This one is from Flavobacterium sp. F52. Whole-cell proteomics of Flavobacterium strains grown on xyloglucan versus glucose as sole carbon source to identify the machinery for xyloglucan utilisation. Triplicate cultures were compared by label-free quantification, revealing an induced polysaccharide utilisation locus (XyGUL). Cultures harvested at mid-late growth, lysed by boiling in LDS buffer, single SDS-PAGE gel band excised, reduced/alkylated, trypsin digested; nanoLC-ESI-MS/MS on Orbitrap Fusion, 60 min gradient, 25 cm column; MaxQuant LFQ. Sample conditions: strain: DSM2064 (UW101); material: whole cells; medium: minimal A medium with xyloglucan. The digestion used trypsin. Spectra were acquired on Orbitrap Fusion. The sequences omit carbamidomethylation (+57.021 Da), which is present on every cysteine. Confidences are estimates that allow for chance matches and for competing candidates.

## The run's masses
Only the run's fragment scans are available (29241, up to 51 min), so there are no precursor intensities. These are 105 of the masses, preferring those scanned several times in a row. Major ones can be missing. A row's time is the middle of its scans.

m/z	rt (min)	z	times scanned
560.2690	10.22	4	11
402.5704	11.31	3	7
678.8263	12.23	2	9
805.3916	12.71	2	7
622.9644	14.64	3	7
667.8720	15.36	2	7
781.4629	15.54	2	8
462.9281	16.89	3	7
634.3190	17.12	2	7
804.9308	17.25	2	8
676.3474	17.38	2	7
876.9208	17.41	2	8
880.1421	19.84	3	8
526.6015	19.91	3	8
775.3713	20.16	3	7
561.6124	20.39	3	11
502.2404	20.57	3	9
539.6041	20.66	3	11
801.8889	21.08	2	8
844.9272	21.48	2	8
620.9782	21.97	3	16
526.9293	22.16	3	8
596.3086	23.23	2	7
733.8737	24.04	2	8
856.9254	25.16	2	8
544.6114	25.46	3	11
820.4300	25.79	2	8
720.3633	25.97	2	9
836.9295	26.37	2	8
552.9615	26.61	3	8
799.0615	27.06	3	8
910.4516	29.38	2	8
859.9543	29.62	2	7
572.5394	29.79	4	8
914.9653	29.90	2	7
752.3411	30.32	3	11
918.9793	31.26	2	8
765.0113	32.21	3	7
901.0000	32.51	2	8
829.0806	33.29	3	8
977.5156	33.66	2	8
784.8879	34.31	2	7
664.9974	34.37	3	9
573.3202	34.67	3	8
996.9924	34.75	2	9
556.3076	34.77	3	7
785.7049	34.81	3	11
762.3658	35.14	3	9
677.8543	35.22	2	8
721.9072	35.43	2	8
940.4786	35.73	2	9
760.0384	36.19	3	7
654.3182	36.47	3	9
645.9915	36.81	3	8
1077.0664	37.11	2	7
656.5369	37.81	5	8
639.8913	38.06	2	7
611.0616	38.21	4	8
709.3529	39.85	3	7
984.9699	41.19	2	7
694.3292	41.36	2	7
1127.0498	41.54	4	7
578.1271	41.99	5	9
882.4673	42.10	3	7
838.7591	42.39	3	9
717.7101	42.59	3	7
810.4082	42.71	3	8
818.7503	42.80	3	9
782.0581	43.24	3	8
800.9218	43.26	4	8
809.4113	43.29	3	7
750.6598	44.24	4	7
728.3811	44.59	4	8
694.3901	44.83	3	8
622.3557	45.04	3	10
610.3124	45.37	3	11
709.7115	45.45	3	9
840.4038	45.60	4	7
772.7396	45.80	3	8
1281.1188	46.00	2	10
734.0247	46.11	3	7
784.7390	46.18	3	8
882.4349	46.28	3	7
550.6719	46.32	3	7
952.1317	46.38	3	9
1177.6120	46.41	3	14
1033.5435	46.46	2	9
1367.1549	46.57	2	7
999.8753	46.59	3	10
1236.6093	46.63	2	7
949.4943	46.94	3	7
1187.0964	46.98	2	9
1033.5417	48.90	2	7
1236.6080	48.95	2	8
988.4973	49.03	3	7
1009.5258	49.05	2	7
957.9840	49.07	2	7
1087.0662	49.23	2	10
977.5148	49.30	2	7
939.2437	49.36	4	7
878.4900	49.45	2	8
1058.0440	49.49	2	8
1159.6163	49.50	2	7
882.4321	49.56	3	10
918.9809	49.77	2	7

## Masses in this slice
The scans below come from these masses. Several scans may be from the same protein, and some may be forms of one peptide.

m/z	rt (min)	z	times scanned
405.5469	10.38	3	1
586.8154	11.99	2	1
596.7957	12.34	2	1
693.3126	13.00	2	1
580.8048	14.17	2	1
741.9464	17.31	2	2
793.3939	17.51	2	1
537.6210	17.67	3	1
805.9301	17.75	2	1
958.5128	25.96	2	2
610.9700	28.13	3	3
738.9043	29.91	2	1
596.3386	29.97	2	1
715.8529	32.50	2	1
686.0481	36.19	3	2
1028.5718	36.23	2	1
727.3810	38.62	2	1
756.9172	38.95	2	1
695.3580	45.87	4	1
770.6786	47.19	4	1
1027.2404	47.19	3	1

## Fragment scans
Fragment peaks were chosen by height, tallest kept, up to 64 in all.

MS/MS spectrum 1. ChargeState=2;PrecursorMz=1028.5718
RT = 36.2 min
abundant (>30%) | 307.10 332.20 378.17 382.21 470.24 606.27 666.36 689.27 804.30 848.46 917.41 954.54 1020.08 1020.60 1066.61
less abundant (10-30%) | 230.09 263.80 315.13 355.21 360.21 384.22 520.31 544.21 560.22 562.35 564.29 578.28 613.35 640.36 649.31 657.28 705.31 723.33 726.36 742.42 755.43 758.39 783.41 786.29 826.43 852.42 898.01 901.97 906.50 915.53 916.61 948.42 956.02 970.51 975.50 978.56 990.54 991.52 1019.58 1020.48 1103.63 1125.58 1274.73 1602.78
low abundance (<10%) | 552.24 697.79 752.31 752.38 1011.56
Best hit: YVVNLGHGILPNIPVDHAK
Conf.: 90%
Ion assignments:
mz,ion
355.21,y3
470.24,y4
666.36,y6
990.54,y9
1103.63,y10
783.41,b7
1066.61,b10
1019.58,precursor-H2O(2+)
1020.08,precursor-NH3(2+)

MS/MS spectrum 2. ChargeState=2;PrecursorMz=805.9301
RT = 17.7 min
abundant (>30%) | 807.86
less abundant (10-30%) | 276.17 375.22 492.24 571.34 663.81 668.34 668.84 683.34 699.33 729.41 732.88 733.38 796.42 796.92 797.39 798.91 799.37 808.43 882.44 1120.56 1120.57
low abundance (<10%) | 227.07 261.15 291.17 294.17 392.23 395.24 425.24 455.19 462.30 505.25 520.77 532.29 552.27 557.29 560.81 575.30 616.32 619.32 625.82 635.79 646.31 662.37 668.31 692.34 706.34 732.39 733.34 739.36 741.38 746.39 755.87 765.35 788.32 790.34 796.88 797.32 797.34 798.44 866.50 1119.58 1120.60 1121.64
Best hit: FKTDGPVHGTPVIDK
Conf.: 99%
Ion assignments:
mz,ion
375.22,y3
571.34,y5
729.41,y7
668.34,y13(2+)
732.39,y14(2+)
276.17,b2
492.24,b4
646.31,b6
882.44,b8
732.88,b14(2+)
796.92,precursor-H2O(2+)
425.24,internal PVID
668.84,y13(2+) isotope
733.38,b14(2+) isotope

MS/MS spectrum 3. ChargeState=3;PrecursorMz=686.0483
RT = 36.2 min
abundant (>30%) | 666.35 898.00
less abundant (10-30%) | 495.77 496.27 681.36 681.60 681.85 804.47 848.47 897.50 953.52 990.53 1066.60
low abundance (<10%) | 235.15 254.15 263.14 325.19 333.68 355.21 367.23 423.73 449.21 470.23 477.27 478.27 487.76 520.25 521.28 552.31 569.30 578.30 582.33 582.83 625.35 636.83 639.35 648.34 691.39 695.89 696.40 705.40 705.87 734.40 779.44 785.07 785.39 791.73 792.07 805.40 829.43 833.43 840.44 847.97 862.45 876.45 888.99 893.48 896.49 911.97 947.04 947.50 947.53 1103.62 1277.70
Same neutral mass as scan 1, in a different charge state and at about the same time. Shared peaks include scan 1's b10, y3, y4, y6, y9 and y10.
Best hit: YVVNLGHGILPNIPVDHAK
Conf.: 99%
Ion assignments:
mz,ion
355.21,y3
470.23,y4
569.30,y5
666.35,y6
333.68,y6(2+)
779.44,y7
893.48,y8
990.53,y9
495.77,y9(2+)
1103.62,y10
552.31,y10(2+)
734.40,y14(2+)
847.97,y16(2+)
897.50,y17(2+)
947.04,y18(2+)
263.14,b2
840.44,b8
953.52,b9
477.27,b9(2+)
1066.60,b10
582.33,b11(2+)
1277.70,b12
639.35,b12(2+)
695.89,b13(2+)
648.34,y6-H2O
876.45,y8-NH3
888.99,y17-NH3(2+)
235.15,a2
325.19,internal LPN
449.21,internal PVDH
520.25,internal PVDHA
582.83,b11(2+) isotope
696.40,b13(2+) isotope
848.47,y16(2+) isotope
898.00,y17(2+) isotope

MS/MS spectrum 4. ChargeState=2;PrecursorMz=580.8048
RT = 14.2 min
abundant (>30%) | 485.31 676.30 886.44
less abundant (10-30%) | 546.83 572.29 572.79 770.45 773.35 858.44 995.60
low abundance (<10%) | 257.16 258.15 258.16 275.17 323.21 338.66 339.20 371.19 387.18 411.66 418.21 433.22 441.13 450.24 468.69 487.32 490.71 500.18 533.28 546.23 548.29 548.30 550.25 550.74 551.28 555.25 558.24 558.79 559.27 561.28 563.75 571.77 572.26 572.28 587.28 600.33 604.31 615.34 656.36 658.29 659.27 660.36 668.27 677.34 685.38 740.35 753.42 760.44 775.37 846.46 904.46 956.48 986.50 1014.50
Best hit: RFEQDPIQK
Conf.: 99%
From: Type VI secretion system contractile sheath protein TssC (BWK62_03160, A0A246GDC0, Flavobacterium columnare)
Ion assignments:
mz,ion
275.17,y2
485.31,y4
600.33,y5
433.22,b3
561.28,b4
676.30,b5
338.66,b5(2+)
773.35,b6
387.18,b6(2+)
886.44,b7
1014.50,b8
257.16,y2-H2O
258.15,y2-NH3
986.50,y8-H2O
658.29,b5-H2O
659.27,b5-NH3
533.28,a4
858.44,a7
572.29,precursor-NH3(2+)
339.20,internal PIQ

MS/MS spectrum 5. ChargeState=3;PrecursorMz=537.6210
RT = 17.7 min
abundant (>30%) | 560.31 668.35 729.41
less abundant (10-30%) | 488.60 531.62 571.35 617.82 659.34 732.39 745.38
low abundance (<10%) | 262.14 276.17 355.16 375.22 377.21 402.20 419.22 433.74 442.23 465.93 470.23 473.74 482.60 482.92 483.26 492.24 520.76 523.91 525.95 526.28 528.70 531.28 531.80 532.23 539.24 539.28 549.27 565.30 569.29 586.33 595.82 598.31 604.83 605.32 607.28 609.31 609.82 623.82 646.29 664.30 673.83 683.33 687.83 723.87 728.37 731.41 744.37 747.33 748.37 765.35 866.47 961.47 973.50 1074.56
Same neutral mass as scan 2, in a different charge state and at about the same time. Recurring here: that scan's b2, b4, y3, y5, y7, y13(2+) and y14(2+).
Best hit: FKTDGPVHGTPVIDK
Conf.: 99%
Ion assignments:
mz,ion
262.14,y2
375.22,y3
571.35,y5
729.41,y7
866.47,y8
433.74,y8(2+)
531.80,y10(2+)
560.31,y11(2+)
617.82,y12(2+)
668.35,y13(2+)
732.39,y14(2+)
488.60,y14(3+)
276.17,b2
377.21,b3
492.24,b4
549.27,b5
745.38,b7
520.76,b10(2+)
569.29,b11(2+)
609.31,y12-NH3(2+)
659.34,y13-H2O(2+)
609.82,b12-H2O(2+)
723.87,b14-H2O(2+)
531.62,precursor-H2O(3+)

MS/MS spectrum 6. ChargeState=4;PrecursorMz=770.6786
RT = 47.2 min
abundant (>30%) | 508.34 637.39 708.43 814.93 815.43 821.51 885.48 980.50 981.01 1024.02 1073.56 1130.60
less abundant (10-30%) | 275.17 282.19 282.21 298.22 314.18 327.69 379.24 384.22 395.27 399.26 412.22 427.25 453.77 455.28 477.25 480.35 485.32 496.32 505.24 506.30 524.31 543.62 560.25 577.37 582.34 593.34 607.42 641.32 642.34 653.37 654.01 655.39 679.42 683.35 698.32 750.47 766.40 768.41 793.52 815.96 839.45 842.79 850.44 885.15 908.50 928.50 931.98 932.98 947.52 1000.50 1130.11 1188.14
Best hit: AILEPLAILVSPYAPHIAEELWAQLGHK
Conf.: 99%
Ion assignments:
mz,ion
582.34,y5
653.37,y6
839.45,y7
641.32,y11(2+)
766.40,y13(2+)
814.93,y14(2+)
543.62,y14(3+)
850.44,y15(2+)
931.98,y16(2+)
980.50,y17(2+)
654.01,y17(3+)
1024.02,y18(2+)
1073.56,y19(2+)
1130.11,y20(2+)
885.15,y24(3+)
298.22,b3
427.25,b4
524.31,b5
637.39,b6
708.43,b7
821.51,b8
506.30,b5-H2O
399.26,a4
395.27,internal PLAI
607.42,internal PLAILV
815.43,y14(2+) isotope
885.48,y24(3+) isotope
981.01,y17(2+) isotope
1130.60,y20(2+) isotope

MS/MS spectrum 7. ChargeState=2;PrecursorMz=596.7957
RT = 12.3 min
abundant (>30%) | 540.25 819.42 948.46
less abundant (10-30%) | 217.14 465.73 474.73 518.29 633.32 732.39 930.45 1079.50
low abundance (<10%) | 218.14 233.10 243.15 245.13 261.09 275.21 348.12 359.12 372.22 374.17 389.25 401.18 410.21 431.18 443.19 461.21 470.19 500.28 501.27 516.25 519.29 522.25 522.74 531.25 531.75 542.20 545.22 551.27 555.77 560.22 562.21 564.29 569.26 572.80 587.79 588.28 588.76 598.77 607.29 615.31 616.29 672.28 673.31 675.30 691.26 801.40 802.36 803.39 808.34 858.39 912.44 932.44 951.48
Best hit: LMESVDENKK
Conf.: 99%
Ion assignments:
mz,ion
275.21,y2
389.25,y3
518.29,y4
633.32,y5
732.39,y6
819.42,y7
410.21,y7(2+)
948.46,y8
474.73,y8(2+)
1079.50,y9
540.25,y9(2+)
245.13,b2
374.17,b3
461.21,b4
675.30,b6
372.22,y3-NH3
500.28,y4-H2O
501.27,y4-NH3
615.31,y5-H2O
616.29,y5-NH3
801.40,y7-H2O
930.45,y8-H2O
465.73,y8-H2O(2+)
531.25,y9-H2O(2+)
443.19,b4-H2O
587.79,precursor-H2O(2+)
588.28,precursor-NH3(2+)
348.12,internal MES
359.12,internal DEN
431.18,internal ESVD
531.75,y9-H2O(2+) isotope

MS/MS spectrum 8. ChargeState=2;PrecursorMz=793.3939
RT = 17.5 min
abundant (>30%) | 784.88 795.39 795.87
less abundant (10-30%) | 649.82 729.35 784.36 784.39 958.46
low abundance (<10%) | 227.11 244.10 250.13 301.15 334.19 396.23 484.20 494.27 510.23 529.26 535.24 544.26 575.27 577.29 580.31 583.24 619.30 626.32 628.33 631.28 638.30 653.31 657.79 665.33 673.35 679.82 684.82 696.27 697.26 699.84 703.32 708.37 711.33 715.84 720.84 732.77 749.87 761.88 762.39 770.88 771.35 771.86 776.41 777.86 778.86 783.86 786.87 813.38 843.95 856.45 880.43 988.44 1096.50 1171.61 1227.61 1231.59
Best hit: KPESSVSYQFTNAK
Conf.: 99%
Ion assignments:
mz,ion
580.31,y5
708.37,y6
958.46,y8
1231.59,y11
729.35,y13(2+)
529.26,b5
628.33,b6
684.82,b12(2+)
720.84,y13-NH3(2+)
711.33,b13-H2O(2+)
784.39,precursor-H2O(2+)
784.88,precursor-NH3(2+)

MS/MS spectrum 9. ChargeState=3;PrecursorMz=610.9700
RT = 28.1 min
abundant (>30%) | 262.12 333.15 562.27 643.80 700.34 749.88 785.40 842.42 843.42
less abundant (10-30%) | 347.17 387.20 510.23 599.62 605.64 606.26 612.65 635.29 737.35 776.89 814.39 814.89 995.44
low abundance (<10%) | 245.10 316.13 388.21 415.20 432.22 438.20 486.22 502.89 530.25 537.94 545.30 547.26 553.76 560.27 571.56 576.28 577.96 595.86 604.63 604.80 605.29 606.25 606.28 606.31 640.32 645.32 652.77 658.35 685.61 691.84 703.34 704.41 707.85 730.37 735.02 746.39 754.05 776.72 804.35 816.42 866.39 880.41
Best hit: FNAVIYKEENLYGDR
Conf.: 99%
Ion assignments:
mz,ion
347.17,y3
510.23,y4
737.35,y6
866.39,y7
995.44,y8
562.27,y9(2+)
643.80,y10(2+)
700.34,y11(2+)
749.88,y12(2+)
785.40,y13(2+)
842.42,y14(2+)
262.12,b2
333.15,b3
432.22,b4
545.30,b5
604.80,b10(2+)
606.28,y5-NH3
553.76,y9-NH3(2+)
635.29,y10-NH3(2+)
691.84,y11-NH3(2+)
776.89,y13-NH3(2+)
245.10,b2-NH3
316.13,b3-NH3
415.20,b4-NH3
605.29,precursor-NH3(3+)
486.22,internal EENL

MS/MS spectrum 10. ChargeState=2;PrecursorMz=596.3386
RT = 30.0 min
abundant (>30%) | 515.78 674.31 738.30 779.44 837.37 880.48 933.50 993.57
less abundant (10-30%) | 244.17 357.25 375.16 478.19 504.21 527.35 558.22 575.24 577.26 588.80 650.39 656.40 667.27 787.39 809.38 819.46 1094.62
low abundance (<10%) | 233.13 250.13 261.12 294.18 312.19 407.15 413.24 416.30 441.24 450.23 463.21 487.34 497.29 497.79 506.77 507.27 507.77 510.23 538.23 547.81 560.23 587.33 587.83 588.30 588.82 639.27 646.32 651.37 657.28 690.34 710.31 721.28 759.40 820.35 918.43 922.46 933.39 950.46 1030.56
Best hit: PTITEYALKR
Conf.: 99%
From: Phenylalanine--tRNA ligase beta subunit (pheT, A0AAC9D3I0, Flavobacterium anhuiense)
Ion assignments:
mz,ion
416.30,y3
487.34,y4
650.39,y5
779.44,y6
880.48,y7
993.57,y8
497.29,y8(2+)
1094.62,y9
547.81,y9(2+)
312.19,b3
413.24,b4
294.18,b3-H2O
587.33,precursor-H2O(2+)
587.83,precursor-NH3(2+)

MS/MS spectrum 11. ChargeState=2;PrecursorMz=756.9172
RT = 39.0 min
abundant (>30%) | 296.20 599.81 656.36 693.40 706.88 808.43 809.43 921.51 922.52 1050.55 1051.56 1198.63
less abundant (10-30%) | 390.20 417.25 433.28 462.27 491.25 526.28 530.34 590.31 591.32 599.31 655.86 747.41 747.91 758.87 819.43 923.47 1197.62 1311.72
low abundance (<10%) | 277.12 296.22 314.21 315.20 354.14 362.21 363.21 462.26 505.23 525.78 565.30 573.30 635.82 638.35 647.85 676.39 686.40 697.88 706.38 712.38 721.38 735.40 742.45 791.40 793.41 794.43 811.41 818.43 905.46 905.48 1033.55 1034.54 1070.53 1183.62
Best hit: unknown
Part of the spectrum fits: VTLFELDYLNRK (2+, m/z 755.91): b3 314.21, y3 417.25, y4 530.34, b5 590.31, y5 693.40, y6 808.43, b7 818.43, y7 921.51, y8 1050.55, y9 1197.62

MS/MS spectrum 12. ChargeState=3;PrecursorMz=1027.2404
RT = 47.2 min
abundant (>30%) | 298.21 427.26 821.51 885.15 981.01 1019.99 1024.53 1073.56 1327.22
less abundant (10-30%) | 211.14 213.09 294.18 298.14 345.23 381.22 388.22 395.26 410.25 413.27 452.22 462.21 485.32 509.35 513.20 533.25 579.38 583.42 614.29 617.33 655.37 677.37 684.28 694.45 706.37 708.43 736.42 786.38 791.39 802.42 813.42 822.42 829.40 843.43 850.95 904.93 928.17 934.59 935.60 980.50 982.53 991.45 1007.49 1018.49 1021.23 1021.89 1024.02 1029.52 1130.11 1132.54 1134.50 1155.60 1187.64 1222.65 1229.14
Same neutral mass as scan 6, at another charge and at about the same time. Shared peaks include that scan's b3, b4, b7, b8, y17(2+), y18(2+), y19(2+) and y20(2+).
Best hit: AILEPLAILVSPYAPHIAEELWAQLGHK
Conf.: 90%
Ion assignments:
mz,ion
980.50,y17(2+)
1024.02,y18(2+)
1073.56,y19(2+)
1130.11,y20(2+)
1327.22,y24(2+)
928.17,y25(3+)
298.21,b3
427.26,b4
708.43,b7
821.51,b8
934.59,b9
822.42,y7-NH3
1021.23,precursor-H2O(3+)
413.27,internal ILVS

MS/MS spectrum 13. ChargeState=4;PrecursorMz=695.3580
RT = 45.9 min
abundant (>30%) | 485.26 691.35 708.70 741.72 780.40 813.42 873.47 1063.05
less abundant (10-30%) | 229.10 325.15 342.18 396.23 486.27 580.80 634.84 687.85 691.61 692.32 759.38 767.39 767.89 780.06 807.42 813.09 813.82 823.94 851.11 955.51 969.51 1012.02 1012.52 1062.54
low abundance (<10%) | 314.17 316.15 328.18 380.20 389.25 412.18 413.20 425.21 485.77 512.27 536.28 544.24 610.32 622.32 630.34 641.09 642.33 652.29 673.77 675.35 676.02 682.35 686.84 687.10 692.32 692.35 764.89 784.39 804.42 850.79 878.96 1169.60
Best hit: NNIVDVTNYVLHELGQPLHAFDAAK
Conf.: 99%
From: Phenylalanine--tRNA ligase beta subunit (pheT, A0AAC9D3I0, Flavobacterium anhuiense)
Ion assignments:
mz,ion
622.32,y6
759.38,y7
380.20,y7(2+)
969.51,y9
485.26,y9(2+)
767.39,y14(2+)
823.94,y15(2+)
873.47,y16(2+)
1012.02,y18(2+)
1062.54,y19(2+)
708.70,y19(3+)
741.72,y20(3+)
1169.60,y21(2+)
780.06,y21(3+)
813.09,y22(3+)
850.79,y23(3+)
342.18,b3
325.15,b3-NH3
804.42,b14-NH3(2+)
314.17,internal VDV
316.15,internal DVT
396.23,internal LGQP
767.89,y14(2+) isotope
780.40,y21(3+) isotope
1012.52,y18(2+) isotope
1063.05,y19(2+) isotope

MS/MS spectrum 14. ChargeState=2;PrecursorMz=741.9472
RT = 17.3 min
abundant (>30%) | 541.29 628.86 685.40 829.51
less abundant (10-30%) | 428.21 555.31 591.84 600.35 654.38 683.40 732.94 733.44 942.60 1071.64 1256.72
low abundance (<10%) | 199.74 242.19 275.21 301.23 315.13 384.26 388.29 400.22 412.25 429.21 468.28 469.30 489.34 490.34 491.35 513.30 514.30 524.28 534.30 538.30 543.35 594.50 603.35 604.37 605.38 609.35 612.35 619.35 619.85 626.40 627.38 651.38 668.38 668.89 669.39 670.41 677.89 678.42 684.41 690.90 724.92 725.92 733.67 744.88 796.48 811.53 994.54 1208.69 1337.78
Best hit: IIGQEIPKDTIKK
Conf.: 99%
From: Phenylalanine--tRNA ligase beta subunit (pheT, A0AAC9D3I0, Flavobacterium anhuiense)
Ion assignments:
mz,ion
275.21,y2
388.29,y3
489.34,y4
604.37,y5
829.51,y7
942.60,y8
1071.64,y9
600.35,y10(2+)
1256.72,y11
628.86,y11(2+)
685.40,y12(2+)
412.25,b4
541.29,b5
654.38,b6
1208.69,b11
668.89,b12(2+)
591.84,y10-NH3(2+)
619.85,y11-H2O(2+)
524.28,b5-NH3
384.26,a4
513.30,a5
732.94,precursor-H2O(2+)
733.44,precursor-NH3(2+)
242.19,internal IK
315.13,internal GQE
428.21,internal IGQE
555.31,internal PKDTI
683.40,internal PKDTIK
669.39,b12(2+) isotope

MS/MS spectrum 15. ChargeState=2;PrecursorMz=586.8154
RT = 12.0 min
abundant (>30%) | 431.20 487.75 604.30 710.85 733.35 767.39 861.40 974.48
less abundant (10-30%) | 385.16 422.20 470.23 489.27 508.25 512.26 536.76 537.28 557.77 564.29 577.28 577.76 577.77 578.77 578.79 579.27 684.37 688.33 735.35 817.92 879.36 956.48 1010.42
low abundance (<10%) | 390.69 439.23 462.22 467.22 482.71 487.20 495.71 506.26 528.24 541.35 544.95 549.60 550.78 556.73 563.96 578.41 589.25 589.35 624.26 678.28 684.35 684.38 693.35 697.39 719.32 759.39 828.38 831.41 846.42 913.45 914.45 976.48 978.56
Best hit: VVIQEDGERK
Conf.: 99%
Ion assignments:
mz,ion
489.27,y4
604.30,y5
733.35,y6
861.40,y7
431.20,y7(2+)
974.48,y8
487.75,y8(2+)
537.28,y9(2+)
684.35,b6
422.20,y7-H2O(2+)
956.48,y8-H2O

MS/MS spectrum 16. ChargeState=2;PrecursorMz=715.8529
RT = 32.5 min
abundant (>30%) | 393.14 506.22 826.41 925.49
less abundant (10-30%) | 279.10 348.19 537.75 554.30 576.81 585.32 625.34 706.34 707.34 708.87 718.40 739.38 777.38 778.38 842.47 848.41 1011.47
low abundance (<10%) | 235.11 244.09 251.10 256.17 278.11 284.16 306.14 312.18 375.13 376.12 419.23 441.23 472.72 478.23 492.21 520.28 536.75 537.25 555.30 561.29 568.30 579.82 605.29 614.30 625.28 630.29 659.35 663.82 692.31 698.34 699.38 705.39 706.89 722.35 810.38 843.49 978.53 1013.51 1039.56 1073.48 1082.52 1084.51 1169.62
Best hit: DYNLVSNAIEHR
Conf.: 99%
Ion assignments:
mz,ion
312.18,y2
441.23,y3
554.30,y4
625.34,y5
739.38,y6
826.41,y7
925.49,y8
576.81,y10(2+)
279.10,b2
393.14,b3
506.22,b4
605.29,b5
692.31,b6
722.35,y6-NH3
568.30,y10-NH3(2+)
375.13,b3-H2O
376.12,b3-NH3
251.10,a2
478.23,a4
707.34,precursor-NH3(2+)
278.11,internal YN

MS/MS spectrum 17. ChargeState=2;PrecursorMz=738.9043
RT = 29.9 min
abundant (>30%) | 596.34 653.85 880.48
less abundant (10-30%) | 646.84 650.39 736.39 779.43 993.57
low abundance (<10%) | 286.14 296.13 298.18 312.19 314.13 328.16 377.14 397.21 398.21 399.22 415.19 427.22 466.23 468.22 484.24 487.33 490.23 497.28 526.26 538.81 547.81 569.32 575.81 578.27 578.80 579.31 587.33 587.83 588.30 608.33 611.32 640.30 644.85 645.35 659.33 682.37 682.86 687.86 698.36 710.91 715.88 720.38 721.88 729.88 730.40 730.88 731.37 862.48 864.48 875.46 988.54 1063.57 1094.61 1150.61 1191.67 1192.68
Against scan 10, the neutral mass is about 285.13 Da heavier. Recurring here: that scan's y4, y5, y6, y7, y8, y8(2+), y9 and y9(2+). Moved by the same mass: scan 10's b4 to 698.36 (b7 here).
Best hit: GIDPTITEYALKR
Conf.: 99%
From: Phenylalanine--tRNA ligase beta subunit (pheT, A0AAC9D3I0, Flavobacterium anhuiense)
Ion assignments:
mz,ion
487.33,y4
650.39,y5
779.43,y6
880.48,y7
993.57,y8
497.28,y8(2+)
1094.61,y9
547.81,y9(2+)
1191.67,y10
596.34,y10(2+)
653.85,y11(2+)
286.14,b3
484.24,b5
698.36,b7
862.48,y7-H2O
538.81,y9-H2O(2+)
587.33,y10-H2O(2+)
587.83,y10-NH3(2+)
644.85,y11-H2O(2+)
645.35,y11-NH3(2+)
466.23,b5-H2O
579.31,b6-H2O
730.40,precursor-NH3(2+)
312.19,internal PTI
314.13,internal DPT
427.22,internal IDPT
1192.68,y10 isotope
Apparently also in the isolation window: DFNLIISGNNDKK (2+, m/z 739.38): b3 377.14, b4 490.23, y8 875.46, y9 988.54

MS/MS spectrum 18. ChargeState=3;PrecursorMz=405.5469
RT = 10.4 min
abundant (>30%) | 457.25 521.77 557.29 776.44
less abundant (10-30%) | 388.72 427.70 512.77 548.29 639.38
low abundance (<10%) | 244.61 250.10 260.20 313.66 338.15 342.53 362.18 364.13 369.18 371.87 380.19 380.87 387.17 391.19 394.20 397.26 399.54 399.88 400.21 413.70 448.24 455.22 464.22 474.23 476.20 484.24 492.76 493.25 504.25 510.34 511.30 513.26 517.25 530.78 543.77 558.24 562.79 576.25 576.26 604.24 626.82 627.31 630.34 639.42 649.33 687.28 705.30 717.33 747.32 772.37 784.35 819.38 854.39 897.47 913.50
Best hit: TAEHHEIHLK
Conf.: 99%
From: Uncharacterized protein (EJB19_11860, A0AA94F029, Flavobacterium columnare)
Ion assignments:
mz,ion
260.20,y2
397.26,y3
510.34,y4
639.38,y5
776.44,y6
388.72,y6(2+)
913.50,y7
457.25,y7(2+)
521.77,y8(2+)
557.29,y9(2+)
576.26,b5
705.30,b6
448.24,y7-H2O(2+)
512.77,y8-H2O(2+)
513.26,y8-NH3(2+)
548.29,y9-H2O(2+)
558.24,b5-H2O
687.28,b6-H2O
399.54,precursor-H2O(3+)
399.88,precursor-NH3(3+)
338.15,internal AEH
362.18,internal HEI-H2O
380.19,internal HEI
517.25,internal HHEI

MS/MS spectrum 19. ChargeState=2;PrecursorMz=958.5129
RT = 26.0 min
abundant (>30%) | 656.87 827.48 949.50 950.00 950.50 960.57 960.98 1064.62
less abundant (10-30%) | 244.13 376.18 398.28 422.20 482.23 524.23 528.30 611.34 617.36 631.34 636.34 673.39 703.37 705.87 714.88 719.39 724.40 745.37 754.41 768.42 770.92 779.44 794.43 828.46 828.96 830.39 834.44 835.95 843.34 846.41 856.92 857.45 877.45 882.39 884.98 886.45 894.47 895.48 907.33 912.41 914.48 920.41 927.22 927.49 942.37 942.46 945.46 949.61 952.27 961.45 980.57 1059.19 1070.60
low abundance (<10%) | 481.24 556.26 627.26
Best hit: FDILDKNERPAATLQGK
Conf.: 90%
Ion assignments:
mz,ion
617.36,y6
1070.60,y10
656.87,y12(2+)
770.92,y14(2+)
827.48,y15(2+)
884.98,y16(2+)
376.18,b3
768.42,y8-NH3
705.87,y13-NH3(2+)
949.50,precursor-H2O(2+)
950.00,precursor-NH3(2+)
244.13,internal AAT
950.50,precursor-NH3(2+) isotope

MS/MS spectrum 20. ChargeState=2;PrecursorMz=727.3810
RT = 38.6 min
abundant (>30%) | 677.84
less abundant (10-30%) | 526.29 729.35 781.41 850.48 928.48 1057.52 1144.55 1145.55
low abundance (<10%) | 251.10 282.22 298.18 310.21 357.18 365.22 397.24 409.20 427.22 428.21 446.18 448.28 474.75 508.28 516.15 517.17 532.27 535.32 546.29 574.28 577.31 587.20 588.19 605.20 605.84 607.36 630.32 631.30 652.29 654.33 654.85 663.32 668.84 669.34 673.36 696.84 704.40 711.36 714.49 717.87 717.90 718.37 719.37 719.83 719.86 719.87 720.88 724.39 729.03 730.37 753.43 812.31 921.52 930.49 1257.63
Best hit: VPISEFGFETISK
Conf.: 99%
Ion assignments:
mz,ion
448.28,y4
577.31,y5
724.39,y6
781.41,y7
928.48,y8
1057.52,y9
1144.55,y10
1257.63,y11
677.84,y12(2+)
310.21,b3
397.24,b4
526.29,b5
673.36,b6
730.37,b7
668.84,y12-H2O(2+)
669.34,y12-NH3(2+)
508.28,b5-H2O
282.22,a3
718.37,precursor-H2O(2+)
298.18,internal PIS
427.22,internal PISE
574.28,internal PISEF
631.30,internal PISEFG
1145.55,y10 isotope

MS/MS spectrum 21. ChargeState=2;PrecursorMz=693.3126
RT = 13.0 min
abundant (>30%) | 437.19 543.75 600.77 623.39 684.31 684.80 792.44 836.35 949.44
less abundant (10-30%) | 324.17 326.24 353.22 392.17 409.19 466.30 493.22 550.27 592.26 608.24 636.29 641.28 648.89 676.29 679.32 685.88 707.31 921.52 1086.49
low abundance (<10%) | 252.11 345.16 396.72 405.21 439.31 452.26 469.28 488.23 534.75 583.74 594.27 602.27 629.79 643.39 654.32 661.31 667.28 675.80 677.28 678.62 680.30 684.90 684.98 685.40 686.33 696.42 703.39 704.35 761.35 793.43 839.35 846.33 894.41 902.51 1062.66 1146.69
Best hit: NANHIEVDCSAR
Conf.: 99%
Ion assignments:
mz,ion
493.22,y4
608.24,y5
707.31,y6
836.35,y7
949.44,y8
1086.49,y9
543.75,y9(2+)
600.77,y10(2+)
636.29,y11(2+)
437.19,b4
550.27,b5
679.32,b6
345.16,y6-H2O(2+)
534.75,y9-H2O(2+)
592.26,y10-NH3(2+)
661.31,b6-H2O
761.35,b7-NH3
409.19,a4
684.31,precursor-H2O(2+)
684.80,precursor-NH3(2+)

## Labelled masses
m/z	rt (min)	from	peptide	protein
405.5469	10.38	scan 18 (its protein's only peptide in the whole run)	TAEHHEIHLK	Uncharacterized protein (A0AA94F029) (rests on one peptide)
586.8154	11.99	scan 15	VVIQEDGERK	-
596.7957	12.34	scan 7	LMESVDENKK	-
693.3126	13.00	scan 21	NANHIEVDCSAR	-
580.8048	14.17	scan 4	RFEQDPIQK	Type VI secretion system contractile sheath protein TssC (A0A246GDC0)
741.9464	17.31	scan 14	IIGQEIPKDTIKK	pheT
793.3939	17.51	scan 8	KPESSVSYQFTNAK	-
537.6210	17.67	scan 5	FKTDGPVHGTPVIDK	-
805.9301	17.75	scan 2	FKTDGPVHGTPVIDK	-
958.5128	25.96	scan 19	FDILDKNERPAATLQGK	-
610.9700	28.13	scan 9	FNAVIYKEENLYGDR	-
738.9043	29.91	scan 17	GIDPTITEYALKR	pheT
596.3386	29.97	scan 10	PTITEYALKR	pheT
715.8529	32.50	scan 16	DYNLVSNAIEHR	-
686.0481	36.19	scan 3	YVVNLGHGILPNIPVDHAK	-
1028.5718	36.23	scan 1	YVVNLGHGILPNIPVDHAK	-
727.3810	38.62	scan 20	VPISEFGFETISK	-
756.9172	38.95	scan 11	no label	-
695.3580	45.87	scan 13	NNIVDVTNYVLHELGQPLHAFDAAK	pheT
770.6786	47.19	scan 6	AILEPLAILVSPYAPHIAEELWAQLGHK	-
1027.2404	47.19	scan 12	AILEPLAILVSPYAPHIAEELWAQLGHK	-

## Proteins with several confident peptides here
- Scans 10, 13, 14 and 17: 4 peptides of Phenylalanine--tRNA ligase beta subunit (pheT, A0AAC9D3I0, Flavobacterium anhuiense). These scans cover residues 260-284, 376-388 and 428-440 of its 806 residues.